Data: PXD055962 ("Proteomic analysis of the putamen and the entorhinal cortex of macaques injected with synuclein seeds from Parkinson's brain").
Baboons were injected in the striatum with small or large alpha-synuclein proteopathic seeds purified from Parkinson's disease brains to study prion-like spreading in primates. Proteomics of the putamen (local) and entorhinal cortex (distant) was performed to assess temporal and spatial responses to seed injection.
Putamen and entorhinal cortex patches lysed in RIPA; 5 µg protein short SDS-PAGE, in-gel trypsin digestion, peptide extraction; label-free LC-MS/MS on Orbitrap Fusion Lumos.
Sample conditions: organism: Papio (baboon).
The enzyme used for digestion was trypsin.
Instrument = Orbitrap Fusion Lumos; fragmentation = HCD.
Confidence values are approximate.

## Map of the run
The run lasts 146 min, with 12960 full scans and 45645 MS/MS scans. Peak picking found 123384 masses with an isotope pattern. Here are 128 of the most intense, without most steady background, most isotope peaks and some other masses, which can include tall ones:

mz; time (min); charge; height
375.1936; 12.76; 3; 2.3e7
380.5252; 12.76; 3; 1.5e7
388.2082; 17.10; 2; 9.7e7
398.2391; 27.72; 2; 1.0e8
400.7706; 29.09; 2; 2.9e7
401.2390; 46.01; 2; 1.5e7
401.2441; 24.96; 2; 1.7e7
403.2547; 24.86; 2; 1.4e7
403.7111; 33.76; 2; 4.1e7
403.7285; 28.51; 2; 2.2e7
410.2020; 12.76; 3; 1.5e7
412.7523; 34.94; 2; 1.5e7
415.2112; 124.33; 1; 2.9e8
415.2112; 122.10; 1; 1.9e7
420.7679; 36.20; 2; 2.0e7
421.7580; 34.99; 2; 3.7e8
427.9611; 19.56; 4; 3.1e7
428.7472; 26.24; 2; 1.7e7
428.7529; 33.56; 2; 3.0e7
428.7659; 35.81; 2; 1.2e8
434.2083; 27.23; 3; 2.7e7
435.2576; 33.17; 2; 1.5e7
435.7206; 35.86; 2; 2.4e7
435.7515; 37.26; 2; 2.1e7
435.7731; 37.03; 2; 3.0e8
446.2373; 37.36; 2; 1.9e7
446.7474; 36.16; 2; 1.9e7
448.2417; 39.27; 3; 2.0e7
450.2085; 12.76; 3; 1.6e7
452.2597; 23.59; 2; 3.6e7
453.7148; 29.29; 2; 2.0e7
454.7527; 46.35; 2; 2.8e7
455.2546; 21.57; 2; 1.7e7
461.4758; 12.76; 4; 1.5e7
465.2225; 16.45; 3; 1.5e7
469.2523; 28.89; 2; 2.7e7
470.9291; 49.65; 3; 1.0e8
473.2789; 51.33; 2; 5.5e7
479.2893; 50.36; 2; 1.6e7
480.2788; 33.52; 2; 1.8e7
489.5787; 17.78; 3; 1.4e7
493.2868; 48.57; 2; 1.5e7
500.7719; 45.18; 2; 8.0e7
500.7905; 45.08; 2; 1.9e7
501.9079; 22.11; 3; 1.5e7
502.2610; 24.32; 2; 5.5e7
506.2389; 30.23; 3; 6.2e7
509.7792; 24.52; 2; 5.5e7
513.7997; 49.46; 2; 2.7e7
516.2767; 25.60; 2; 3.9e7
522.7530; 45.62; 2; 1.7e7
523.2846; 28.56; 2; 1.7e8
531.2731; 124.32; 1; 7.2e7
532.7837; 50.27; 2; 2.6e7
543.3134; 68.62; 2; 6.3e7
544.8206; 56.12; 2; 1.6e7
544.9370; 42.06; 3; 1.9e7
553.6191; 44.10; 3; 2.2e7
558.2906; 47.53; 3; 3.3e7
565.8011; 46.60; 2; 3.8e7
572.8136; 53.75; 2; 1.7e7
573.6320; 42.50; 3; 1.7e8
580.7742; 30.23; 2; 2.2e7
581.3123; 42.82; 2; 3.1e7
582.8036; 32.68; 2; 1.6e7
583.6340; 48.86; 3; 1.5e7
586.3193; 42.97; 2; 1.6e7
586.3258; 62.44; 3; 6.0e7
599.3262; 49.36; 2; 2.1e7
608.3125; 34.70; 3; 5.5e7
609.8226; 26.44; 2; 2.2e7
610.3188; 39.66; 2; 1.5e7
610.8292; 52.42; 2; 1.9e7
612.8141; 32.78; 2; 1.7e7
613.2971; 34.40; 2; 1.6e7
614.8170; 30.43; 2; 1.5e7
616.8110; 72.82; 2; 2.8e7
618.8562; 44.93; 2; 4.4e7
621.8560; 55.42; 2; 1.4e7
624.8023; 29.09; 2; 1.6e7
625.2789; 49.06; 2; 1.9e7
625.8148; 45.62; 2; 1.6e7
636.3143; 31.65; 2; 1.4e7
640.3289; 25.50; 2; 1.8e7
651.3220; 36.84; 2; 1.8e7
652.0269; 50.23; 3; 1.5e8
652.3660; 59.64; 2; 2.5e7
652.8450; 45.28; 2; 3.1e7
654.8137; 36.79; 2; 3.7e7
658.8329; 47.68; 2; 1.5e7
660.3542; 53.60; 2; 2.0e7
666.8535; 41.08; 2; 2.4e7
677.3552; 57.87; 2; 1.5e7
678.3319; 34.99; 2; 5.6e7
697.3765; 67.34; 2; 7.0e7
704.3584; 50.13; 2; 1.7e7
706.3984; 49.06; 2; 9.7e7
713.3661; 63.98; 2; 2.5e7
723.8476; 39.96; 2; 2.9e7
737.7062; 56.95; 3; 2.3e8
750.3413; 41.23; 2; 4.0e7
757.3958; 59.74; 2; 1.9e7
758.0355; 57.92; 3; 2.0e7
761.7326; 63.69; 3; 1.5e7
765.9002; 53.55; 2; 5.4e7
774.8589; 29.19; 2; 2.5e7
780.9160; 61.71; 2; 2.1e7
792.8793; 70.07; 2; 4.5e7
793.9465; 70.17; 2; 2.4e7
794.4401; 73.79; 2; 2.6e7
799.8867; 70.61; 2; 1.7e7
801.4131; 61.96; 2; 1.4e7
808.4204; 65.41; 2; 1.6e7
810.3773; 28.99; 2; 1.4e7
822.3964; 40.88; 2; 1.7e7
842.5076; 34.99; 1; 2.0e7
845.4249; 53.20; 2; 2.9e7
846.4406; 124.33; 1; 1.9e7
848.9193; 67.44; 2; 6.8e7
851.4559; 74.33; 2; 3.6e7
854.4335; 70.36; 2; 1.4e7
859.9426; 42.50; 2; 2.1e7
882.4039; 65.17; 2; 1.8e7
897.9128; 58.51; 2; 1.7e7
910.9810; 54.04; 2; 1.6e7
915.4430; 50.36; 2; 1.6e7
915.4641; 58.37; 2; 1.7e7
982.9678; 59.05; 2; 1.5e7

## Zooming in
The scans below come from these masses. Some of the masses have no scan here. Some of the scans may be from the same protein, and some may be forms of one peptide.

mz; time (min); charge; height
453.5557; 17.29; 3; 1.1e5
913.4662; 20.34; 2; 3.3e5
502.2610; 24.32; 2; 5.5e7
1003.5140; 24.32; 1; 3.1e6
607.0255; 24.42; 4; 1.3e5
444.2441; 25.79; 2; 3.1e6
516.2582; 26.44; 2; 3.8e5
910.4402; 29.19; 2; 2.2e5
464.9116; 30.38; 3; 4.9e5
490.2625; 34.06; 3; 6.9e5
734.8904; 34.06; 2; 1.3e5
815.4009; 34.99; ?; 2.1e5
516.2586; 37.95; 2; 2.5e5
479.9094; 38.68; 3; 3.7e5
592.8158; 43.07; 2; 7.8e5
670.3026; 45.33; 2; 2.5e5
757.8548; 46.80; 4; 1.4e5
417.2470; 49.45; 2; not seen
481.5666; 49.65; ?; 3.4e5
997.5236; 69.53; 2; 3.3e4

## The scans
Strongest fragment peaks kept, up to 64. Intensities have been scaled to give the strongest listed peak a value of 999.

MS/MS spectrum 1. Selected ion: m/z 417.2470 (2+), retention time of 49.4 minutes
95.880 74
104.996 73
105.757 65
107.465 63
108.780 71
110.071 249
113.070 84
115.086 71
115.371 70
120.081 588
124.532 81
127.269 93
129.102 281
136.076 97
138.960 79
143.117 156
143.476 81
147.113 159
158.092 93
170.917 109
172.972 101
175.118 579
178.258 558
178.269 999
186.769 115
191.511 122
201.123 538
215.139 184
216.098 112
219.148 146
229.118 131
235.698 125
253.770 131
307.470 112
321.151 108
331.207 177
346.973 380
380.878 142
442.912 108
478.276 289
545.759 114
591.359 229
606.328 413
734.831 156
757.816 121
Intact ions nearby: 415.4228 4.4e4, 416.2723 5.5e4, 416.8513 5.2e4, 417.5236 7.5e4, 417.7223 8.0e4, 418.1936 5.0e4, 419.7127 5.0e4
Matches: none found

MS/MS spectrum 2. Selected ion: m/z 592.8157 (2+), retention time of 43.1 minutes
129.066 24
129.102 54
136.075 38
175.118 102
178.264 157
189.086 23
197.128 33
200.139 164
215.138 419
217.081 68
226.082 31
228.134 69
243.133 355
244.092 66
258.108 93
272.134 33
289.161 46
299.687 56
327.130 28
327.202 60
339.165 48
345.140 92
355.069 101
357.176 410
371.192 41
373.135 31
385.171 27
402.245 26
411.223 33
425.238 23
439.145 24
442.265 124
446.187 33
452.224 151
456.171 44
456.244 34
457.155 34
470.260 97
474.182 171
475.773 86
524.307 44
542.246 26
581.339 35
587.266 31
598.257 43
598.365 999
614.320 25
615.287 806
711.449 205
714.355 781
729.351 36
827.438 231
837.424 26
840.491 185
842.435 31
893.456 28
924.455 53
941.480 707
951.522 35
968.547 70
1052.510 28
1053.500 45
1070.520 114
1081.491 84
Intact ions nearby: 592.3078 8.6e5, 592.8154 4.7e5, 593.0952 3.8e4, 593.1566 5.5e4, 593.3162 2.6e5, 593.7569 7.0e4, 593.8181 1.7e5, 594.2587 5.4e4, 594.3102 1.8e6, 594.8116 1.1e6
Matches:
- TDQEIPVNIR (good, 95%)
- TDQEIPVINR (speculative, 5%)
The order of two neighbouring residues is in doubt.
Source protein: Cytosolic non-specific dipeptidase (CNDP1, A0A8J8XMP2, Papio anubis)
Matched peaks for the first candidate:
598.37,y5
711.45,y6
840.49,y7
474.18,b4
175.12,y1
345.14,b3
475.77,y8-H2O++
968.55,y8
217.08,b2
327.20,internal-VNI
299.69,y5++
456.17,b4-H2O
371.19,internal-QEI
951.52,y8-NH3
581.34,y5-NH3
457.16,b4-NH3
446.19,a4
587.27,b5
373.14,internal-DQE
327.13,b3-H2O
402.25,y3
189.09,a2
Probable co-eluting peptide: LENLVYYNR [z=2] - b2 243.13, y2 289.16, b3 357.18, y3 452.22, b4 470.26, y4 615.29, y5 714.36, y6 827.44, y7 941.48, y8 1070.52

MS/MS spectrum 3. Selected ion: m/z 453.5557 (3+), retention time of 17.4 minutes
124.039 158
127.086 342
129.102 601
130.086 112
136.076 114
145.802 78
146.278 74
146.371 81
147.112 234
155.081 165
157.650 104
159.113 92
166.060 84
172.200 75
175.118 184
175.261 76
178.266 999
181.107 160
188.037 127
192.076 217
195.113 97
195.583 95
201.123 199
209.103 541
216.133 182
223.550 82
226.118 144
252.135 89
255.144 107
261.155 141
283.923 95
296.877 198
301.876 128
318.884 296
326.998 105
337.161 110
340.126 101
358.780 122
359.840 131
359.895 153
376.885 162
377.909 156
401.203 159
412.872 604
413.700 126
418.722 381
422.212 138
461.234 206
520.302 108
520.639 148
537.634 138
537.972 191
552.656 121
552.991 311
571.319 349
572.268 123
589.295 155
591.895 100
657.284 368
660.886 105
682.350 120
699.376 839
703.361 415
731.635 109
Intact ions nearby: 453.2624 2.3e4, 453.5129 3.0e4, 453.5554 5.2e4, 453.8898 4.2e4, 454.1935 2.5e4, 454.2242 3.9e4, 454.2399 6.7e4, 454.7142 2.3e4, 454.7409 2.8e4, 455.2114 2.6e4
Matches:
- SKNPDDLQEANK (good, 90%)
Source protein: Golgi associated, gamma adaptin ear containing, ARF binding protein 3 (GGA3, A0A2I3MIM4, Papio anubis)
Matched peaks:
129.10,y1-H2O
657.28,b6
147.11,y1
461.23,y4
216.13,b2
589.30,y5
261.16,y2
572.27,y10++
130.09,y1-NH3

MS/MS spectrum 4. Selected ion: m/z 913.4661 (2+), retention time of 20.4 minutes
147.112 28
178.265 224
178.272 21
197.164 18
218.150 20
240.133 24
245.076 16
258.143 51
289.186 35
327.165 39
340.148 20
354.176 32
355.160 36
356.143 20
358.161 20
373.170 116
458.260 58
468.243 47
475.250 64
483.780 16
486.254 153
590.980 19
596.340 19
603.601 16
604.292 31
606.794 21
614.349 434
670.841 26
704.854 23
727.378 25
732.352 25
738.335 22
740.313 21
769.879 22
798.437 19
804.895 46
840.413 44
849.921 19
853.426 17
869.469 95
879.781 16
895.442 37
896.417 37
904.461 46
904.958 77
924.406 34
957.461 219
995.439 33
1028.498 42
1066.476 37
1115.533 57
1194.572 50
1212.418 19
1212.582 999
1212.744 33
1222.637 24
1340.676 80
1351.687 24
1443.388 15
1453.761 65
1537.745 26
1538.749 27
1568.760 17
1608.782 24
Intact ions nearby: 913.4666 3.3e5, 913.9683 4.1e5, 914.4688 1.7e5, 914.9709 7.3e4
Matches:
- KEDLKPSAPQQEGEAAK (firm, 99%)
Source protein: Gamma-synuclein (A0A096P4D2, Papio anubis)
Matched peaks:
1212.58,y12
614.35,b5
957.46,y9
486.25,b4
373.17,b3
869.47,b8
1340.68,y13
904.96,parent-NH3++
1453.76,y14
475.25,y5
458.26,a4
1115.53,y11
258.14,b2
1194.57,y12-H2O
468.24,b4-H2O
804.90,b15++
904.46,parent-H2O++
840.41,b16++
1028.50,y10
355.16,b3-H2O
289.19,y3
354.18,internal-PQQ
604.29,y6
147.11,y1
1538.75,b14 isotope
670.84,y13++
1537.75,b14
727.38,y14++
732.35,y7
240.13,b2-H2O
1608.78,b15
1351.69,b12
1222.64,b11
704.85,b13++
606.79,y12++
358.16,internal-EDL
218.15,y2
356.14,b3-NH3
340.15,internal-EDL-H2O
596.34,b5-H2O
798.44,b7
245.08,internal-ED

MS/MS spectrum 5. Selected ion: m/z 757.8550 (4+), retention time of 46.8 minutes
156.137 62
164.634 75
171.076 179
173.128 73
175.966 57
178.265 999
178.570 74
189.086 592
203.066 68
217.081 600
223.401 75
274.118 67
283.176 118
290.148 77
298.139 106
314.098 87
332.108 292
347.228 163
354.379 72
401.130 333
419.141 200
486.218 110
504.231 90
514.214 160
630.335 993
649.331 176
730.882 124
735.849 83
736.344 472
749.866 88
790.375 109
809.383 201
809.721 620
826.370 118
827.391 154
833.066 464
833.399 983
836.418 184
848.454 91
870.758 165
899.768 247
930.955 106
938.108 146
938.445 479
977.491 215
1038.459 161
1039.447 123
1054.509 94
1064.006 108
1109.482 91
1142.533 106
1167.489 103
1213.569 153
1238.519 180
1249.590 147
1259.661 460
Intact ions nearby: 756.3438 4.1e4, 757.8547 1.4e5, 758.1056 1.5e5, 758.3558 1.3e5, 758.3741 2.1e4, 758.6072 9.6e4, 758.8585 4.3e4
Matches:
- SEDSIAGSGVEHSTPDAEPGKEESWVSIK (good, 90%)
Source protein: A-kinase anchoring protein 12 (AKAP12, A0A2I3LMR5, Papio anubis)
Matched peaks:
630.34,y11++
833.40,y24+++ isotope
217.08,b2
189.09,a2
938.45,y27+++ isotope
833.07,y24+++
1259.66,y11
401.13,b4-H2O
332.11,b3
899.77,y26+++
977.49,y8
809.38,y23+++
419.14,b4
836.42,y15++
1238.52,b13-H2O
870.76,y25+++
347.23,y3
514.21,b5-H2O
1213.57,y23++
938.11,y27+++
283.18,internal-PGK
790.38,y22+++
298.14,internal-AEP
1054.51,y19-H2O++
848.45,y7
314.10,b3-H2O
203.07,internal-DS
274.12,internal-SW

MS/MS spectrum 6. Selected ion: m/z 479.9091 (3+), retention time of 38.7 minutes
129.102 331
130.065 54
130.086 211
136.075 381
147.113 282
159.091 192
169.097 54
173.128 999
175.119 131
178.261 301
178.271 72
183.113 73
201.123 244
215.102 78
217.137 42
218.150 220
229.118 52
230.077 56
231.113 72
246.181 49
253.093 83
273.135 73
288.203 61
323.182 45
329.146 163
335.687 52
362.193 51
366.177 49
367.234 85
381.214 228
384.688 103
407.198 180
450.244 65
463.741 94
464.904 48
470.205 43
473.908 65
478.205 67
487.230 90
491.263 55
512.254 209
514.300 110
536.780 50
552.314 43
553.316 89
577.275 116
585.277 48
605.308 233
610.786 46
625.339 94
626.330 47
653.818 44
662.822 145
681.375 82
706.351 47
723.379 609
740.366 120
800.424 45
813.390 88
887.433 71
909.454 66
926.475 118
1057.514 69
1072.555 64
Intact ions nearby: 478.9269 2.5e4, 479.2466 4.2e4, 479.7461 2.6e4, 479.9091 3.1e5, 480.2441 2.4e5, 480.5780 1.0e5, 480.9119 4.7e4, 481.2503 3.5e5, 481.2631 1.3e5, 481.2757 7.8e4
Matches:
- SIVDNWPENHVK (firm, 98%)
Source protein: Malic enzyme (ME2, A0A2I3MJB3, Papio anubis)
Matched peaks:
173.13,a2
723.38,y6
129.10,y1-H2O
147.11,y1
201.12,b2
130.09,y1-NH3
512.25,y8++
159.09,imm. W
329.15,internal-VDN
577.28,internal-PENHV
183.11,b2-H2O
478.21,internal-PENH
909.45,y7
473.91,parent-H2O+++
362.19,y6++
246.18,y2
626.33,y5
706.35,y6-NH3
610.79,y10-NH3++

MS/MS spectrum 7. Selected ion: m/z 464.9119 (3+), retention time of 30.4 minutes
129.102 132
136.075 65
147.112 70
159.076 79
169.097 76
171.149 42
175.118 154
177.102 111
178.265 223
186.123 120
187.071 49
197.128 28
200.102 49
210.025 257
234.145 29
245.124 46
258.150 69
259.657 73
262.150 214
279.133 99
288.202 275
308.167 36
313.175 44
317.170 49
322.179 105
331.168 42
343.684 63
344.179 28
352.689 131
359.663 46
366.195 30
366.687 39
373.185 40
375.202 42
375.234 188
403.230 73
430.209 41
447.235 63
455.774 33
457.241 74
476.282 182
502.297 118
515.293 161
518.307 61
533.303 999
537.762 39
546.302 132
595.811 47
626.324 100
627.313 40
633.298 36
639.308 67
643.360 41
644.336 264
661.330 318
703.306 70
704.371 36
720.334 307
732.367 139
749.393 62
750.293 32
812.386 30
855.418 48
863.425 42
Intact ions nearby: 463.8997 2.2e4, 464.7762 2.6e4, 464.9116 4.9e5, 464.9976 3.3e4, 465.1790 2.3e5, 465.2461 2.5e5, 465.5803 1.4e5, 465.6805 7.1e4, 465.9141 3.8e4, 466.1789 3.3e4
Matches:
- [+57.0215]-GFKGVDAQGTLSR (tentative, 40%)
- GFK[+57.0215]GVDAQGTLSR (speculative, 35%)
The site of the modification is ambiguous.
Source protein: Myelin basic protein (MBP, A0A8I5NVH2, Papio anubis), if the peptide is right
Matched peaks for the first candidate:
533.30,y5
661.33,b6
644.34,y6-NH3
262.15,y2
375.23,y3
476.28,y4
515.29,y5-H2O
175.12,y1
732.37,b7
546.30,b5
186.12,internal-KG
322.18,y6-H2O++
159.08,internal-GT
258.15,y5-H2O++
447.24,b4
518.31,a5
187.07,internal-DA
200.10,internal-AQ
245.12,y2-NH3
331.17,b6++
430.21,b4-NH3
373.19,b3-NH3
366.69,b7++
704.37,a7

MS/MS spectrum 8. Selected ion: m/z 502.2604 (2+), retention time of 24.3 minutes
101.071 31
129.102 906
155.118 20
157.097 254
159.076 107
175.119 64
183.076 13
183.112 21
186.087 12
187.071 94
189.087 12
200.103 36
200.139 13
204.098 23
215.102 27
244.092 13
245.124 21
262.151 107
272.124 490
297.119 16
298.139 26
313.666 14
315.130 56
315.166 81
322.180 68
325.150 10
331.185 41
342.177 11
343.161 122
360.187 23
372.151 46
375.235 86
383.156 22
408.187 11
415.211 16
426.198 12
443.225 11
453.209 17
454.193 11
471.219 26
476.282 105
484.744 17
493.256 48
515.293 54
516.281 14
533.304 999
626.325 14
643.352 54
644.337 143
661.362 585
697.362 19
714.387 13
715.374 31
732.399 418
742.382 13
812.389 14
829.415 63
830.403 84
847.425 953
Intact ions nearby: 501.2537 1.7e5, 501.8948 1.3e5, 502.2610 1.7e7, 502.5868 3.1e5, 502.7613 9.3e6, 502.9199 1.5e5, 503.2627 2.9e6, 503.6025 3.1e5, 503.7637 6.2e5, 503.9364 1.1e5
Matches:
- GVDAQGTLSR (firm, 99%)
Source protein: Myelin basic protein (MBP, A0A8I5NVH2, Papio anubis)
Matched peaks:
533.30,y5
847.43,y8
129.10,a2
661.36,y6
272.12,b3
732.40,y7
157.10,b2
644.34,y6-NH3
343.16,b4
159.08,internal-GT
262.15,y2
476.28,y4
187.07,internal-DA
375.24,y3
830.40,y8-NH3
315.17,a4
322.18,y6-H2O++
175.12,y1
315.13,internal-DAQ
643.35,y6-H2O
515.29,y5-H2O
493.26,parent-H2O++
372.15,internal-DAQG
331.19,y6++
200.10,internal-AQ
715.37,y7-NH3
101.07,imm. Q
215.10,internal-VD
471.22,b5
245.12,y2-NH3
453.21,b5-H2O
415.21,y8-H2O++
516.28,y5-NH3
714.39,y7-H2O
186.09,internal-QG
443.23,a5
454.19,b5-NH3
325.15,b4-H2O

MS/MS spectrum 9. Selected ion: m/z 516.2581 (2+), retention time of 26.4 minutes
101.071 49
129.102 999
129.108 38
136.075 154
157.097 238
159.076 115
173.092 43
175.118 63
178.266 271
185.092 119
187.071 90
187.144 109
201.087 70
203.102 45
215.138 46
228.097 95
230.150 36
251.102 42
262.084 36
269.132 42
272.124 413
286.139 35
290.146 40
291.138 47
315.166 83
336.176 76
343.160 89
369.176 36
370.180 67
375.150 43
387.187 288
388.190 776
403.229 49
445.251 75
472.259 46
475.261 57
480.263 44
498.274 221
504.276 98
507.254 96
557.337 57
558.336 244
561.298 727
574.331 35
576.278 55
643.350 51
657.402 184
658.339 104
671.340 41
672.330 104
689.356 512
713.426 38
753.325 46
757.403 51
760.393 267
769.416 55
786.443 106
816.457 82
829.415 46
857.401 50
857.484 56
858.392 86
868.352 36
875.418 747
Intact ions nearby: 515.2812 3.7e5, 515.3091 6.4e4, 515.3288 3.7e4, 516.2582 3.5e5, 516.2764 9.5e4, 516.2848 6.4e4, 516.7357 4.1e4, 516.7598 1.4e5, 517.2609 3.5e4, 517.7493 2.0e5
Relative to scan 8, this peptide measures about 28.00 Da heavier. Shared peaks include scan 8's b2, b3, b4 and y1. Shifted by that mass: scan 8's y2 to 290.15, y3 to 403.23, y4 to 504.28, y5 to 561.30, y6 to 689.36.
Matches:
- GVDAQGTLS[+27.9949]R (good, 90%)
Source protein: Myelin basic protein (MBP, A0A8I5NVH2, Papio anubis)
Matched peaks:
129.10,a2
875.42,y8
561.30,y5
689.36,y6
272.12,b3
387.19,internal-GTLS[+27.9949]
760.39,y7
157.10,b2
159.08,internal-GT
187.14,internal-TL-CO
672.33,y6-NH3
504.28,y4
507.25,parent-H2O++
187.07,internal-DA
343.16,b4
858.39,y8-NH3
315.17,a4
336.18,y6-H2O++
175.12,y1
857.40,b9
403.23,y3
101.07,imm. Q
215.14,internal-TL
671.34,y6-H2O
290.15,y2
286.14,internal-VDA

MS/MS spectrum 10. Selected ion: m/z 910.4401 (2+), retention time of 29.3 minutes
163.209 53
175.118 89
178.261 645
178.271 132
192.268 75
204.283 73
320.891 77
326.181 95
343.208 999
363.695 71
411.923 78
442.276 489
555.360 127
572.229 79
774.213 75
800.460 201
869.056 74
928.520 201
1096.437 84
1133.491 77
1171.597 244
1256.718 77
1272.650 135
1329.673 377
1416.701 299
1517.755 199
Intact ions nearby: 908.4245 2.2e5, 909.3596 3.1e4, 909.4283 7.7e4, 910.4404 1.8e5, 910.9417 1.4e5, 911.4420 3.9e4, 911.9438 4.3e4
Matches:
- SSQTSGTNEQSSAIVPAR (firm, 99%)
Source protein: General vesicular transport factor p115 (USO1, A0A2I3LTI2, Papio anubis)
Matched peaks:
343.21,y3
442.28,y4
1329.67,y13
1416.70,y14
1171.60,y11
928.52,y9
800.46,y8
1517.76,y15
1272.65,y12
555.36,y5
326.18,y3-NH3
175.12,y1

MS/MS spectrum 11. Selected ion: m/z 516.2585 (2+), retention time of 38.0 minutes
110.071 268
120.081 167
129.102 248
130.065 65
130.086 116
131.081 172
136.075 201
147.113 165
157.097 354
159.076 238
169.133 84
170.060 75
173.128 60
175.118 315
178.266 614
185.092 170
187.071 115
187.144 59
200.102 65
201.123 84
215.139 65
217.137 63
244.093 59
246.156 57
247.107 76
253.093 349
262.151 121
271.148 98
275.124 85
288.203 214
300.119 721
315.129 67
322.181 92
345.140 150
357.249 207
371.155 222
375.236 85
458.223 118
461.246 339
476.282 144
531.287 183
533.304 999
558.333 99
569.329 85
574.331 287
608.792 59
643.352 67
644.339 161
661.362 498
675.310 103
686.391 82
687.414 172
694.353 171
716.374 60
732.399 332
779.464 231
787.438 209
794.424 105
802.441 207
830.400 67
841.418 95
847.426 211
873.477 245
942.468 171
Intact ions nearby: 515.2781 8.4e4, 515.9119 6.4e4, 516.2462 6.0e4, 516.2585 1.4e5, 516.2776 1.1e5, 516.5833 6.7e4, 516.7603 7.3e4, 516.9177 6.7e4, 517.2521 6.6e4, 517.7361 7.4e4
Relative to scan 8, this peptide measures about 28.00 Da heavier. Recurring here: scan 8's y1, y2, y3, y4, y5, y6, y7 and y8. Shifted by that mass: scan 8's b2 to 185.09, b3 to 300.12, b4 to 371.16.
Matches:
- [+27.9949]-GVDAQGTLSR (good, 90%)
Source protein: Myelin basic protein (MBP, A0A8I5NVH2, Papio anubis)
Matched peaks:
533.30,y5
300.12,b3
661.36,y6
157.10,a2
732.40,y7
175.12,y1
371.16,b4
847.43,y8
185.09,b2
644.34,y6-NH3
476.28,y4
262.15,y2
322.18,y6-H2O++
375.24,y3
830.40,y8-NH3
315.13,internal-DAQ
643.35,y6-H2O

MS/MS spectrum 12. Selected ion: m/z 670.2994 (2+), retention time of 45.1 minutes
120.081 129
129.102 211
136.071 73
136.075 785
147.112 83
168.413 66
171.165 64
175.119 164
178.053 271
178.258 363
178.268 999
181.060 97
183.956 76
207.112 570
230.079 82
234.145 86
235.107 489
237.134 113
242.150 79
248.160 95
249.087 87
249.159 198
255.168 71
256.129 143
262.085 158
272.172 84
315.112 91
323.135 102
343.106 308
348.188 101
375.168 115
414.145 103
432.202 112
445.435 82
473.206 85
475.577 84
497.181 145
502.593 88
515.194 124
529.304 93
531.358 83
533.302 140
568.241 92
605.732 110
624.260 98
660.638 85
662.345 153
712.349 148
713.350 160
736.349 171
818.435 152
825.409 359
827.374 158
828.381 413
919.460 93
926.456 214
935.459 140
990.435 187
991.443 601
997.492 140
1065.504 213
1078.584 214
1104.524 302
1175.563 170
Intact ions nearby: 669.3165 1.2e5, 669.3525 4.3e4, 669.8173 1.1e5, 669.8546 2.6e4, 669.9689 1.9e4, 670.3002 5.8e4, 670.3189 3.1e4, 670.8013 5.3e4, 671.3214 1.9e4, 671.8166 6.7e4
Matches:
- [-17.0265]-QAC[+57.0215]ATYESASLR (firm, 99%)
Source protein: Carnitine O-acetyltransferase (CRAT, A0A096P0H9, Papio anubis)
Matched peaks:
136.08,imm. Y
825.41,y7
343.11,b3
926.46,y8
175.12,y1
662.35,y6
497.18,b5-H2O
533.30,y5
997.49,y9
515.19,b5
414.15,b4
315.11,a3

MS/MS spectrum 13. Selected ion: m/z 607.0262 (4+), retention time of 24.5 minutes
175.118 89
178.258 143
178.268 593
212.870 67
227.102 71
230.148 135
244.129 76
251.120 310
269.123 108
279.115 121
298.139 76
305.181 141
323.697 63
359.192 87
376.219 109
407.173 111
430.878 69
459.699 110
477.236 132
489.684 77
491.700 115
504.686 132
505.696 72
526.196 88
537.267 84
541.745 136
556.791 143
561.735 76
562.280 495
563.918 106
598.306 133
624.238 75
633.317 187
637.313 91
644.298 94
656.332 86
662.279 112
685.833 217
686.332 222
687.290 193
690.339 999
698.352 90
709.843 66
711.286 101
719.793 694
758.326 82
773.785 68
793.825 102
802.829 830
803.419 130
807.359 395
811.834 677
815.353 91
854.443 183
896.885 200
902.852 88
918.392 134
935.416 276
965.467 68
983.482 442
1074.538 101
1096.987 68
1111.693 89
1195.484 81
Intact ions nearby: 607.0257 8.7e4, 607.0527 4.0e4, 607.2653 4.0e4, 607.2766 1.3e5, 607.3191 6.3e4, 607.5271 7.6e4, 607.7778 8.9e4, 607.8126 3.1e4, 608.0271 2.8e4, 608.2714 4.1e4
Matches:
- KDEGEGAAGAGDHQDPSLGAGEAASK (firm, 99%)
Source protein: A-kinase anchoring protein 12 (AKAP12, A0A2I3LMR5, Papio anubis)
Matched peaks:
690.34,y8
802.83,b17-H2O++
719.79,b15++
811.83,b17++
562.28,y6
896.89,b19++
687.29,b7
633.32,y7
305.18,y3
803.42,y9
662.28,b14++
376.22,y4
711.29,b15-NH3++
815.35,b9
359.19,y4-NH3
758.33,b8
1195.48,b13
244.13,b2
227.10,b2-NH3

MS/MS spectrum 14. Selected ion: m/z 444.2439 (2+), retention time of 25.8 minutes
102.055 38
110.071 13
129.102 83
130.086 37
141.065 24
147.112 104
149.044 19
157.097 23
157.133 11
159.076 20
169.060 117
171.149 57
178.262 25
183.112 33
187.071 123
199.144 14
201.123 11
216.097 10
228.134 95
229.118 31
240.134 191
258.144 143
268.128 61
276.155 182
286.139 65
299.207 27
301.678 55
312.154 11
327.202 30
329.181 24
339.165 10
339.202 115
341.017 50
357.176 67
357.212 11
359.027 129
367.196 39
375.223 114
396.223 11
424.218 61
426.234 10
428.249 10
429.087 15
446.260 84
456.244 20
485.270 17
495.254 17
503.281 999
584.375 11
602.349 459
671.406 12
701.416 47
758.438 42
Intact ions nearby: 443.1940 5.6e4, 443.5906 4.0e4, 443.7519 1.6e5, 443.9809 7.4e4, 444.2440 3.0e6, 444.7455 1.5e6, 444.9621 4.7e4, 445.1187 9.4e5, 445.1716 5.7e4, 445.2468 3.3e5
Matches:
- EGVVGAVEK (firm, 99%)
Source protein: Gamma-synuclein (A0A096P4D2, Papio anubis)
Matched peaks:
503.28,y5
602.35,y6
276.16,y2
258.14,a3
187.07,b2
169.06,b2-H2O
375.22,y3
147.11,y1
228.13,internal-VGA
446.26,y4
129.10,y1-H2O
357.18,internal-GAVE
286.14,b3
424.22,b5-H2O
268.13,b3-H2O
171.15,internal-VV-CO
301.68,y6++
701.42,y7
758.44,y8
367.20,b4-H2O
102.06,a1
130.09,y1-NH3
229.12,internal-VE
327.20,internal-VVGA
157.10,internal-GV
159.08,a2
485.27,y5-H2O
495.25,b6-H2O
199.14,internal-VV
357.21,y3-H2O
201.12,internal-VE-CO
428.25,y4-H2O

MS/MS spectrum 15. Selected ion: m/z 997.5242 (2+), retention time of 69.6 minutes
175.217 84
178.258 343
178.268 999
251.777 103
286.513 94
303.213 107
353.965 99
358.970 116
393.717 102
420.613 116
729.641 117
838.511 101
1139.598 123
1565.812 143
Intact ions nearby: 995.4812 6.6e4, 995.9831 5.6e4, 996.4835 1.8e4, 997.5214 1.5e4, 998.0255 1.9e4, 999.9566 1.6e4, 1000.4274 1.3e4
Matches:
- VLDTPLSEGDEPATLLAPR (tentative, 60%)
Source protein: Spectrin beta chain (SPTB, A0A096NVL3, Papio anubis), if the peptide is right
Matched peaks:
1565.81,y15
1139.60,y11
838.51,y8

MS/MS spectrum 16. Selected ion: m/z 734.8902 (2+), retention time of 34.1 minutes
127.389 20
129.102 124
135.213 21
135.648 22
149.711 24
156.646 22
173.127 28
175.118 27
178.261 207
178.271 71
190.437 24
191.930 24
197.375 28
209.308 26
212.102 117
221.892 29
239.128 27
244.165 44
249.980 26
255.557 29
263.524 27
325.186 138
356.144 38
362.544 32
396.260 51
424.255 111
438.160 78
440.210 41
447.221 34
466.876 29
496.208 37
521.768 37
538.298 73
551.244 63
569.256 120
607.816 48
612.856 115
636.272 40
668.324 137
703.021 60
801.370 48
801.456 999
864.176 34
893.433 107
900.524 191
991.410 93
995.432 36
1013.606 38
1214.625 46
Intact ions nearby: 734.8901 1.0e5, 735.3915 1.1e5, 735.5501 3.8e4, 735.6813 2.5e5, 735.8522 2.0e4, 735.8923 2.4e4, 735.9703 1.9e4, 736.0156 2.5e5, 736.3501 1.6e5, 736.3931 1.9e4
Matches:
- EDPNLVPSVTNKR (good, 90%)
Source protein: Cytochrome c oxidase subunit 5B, mitochondrial (A0A096NGT5, Papio anubis)
Matched peaks:
801.46,y7
900.52,y8
325.19,internal-PNL
668.32,b6
569.26,b5
212.10,internal-PN
612.86,y11++
424.26,internal-PNLV
438.16,b4-H2O
551.24,b5-H2O
440.21,internal-DPNL
1013.61,y9
175.12,y1

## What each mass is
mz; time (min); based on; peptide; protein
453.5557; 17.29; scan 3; SKNPDDLQEANK; GGA3
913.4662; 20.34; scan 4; KEDLKPSAPQQEGEAAK; Gamma-synuclein (A0A096P4D2)
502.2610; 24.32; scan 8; GVDAQGTLSR; MBP
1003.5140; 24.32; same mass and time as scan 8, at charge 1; GVDAQGTLSR; MBP
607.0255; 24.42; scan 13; KDEGEGAAGAGDHQDPSLGAGEAASK; AKAP12
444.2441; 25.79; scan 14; EGVVGAVEK; Gamma-synuclein (A0A096P4D2)
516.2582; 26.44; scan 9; GVDAQGTLS[+27.9949]R; MBP
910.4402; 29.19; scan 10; SSQTSGTNEQSSAIVPAR; USO1
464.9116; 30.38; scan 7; [+57.0215]-GFKGVDAQGTLSR (only a guess); MBP, if the peptide is right
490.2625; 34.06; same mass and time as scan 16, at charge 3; EDPNLVPSVTNKR; Cytochrome c oxidase subunit 5B, mitochondrial (A0A096NGT5)
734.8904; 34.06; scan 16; EDPNLVPSVTNKR; Cytochrome c oxidase subunit 5B, mitochondrial (A0A096NGT5)
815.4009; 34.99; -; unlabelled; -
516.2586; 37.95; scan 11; [+27.9949]-GVDAQGTLSR; MBP
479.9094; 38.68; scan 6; SIVDNWPENHVK; ME2
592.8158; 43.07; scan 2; TDQEIPVNIR; CNDP1
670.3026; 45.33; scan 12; [-17.0265]-QAC[+57.0215]ATYESASLR; CRAT
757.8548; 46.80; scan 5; SEDSIAGSGVEHSTPDAEPGKEESWVSIK; AKAP12
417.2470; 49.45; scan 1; unlabelled; -
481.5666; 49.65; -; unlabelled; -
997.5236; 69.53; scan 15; VLDTPLSEGDEPATLLAPR (uncertain); SPTB, if the peptide is right

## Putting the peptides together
- Scans 4 and 14: 2 peptides of Gamma-synuclein (A0A096P4D2, Papio anubis). These scans cover residues 13-21 and 97-113 of its 127 residues.
- Scans 5 and 13: 2 peptides of A-kinase anchoring protein 12 (AKAP12, A0A2I3LMR5, Papio anubis). These scans cover residues 98-123 and 675-703 of its 1678 residues.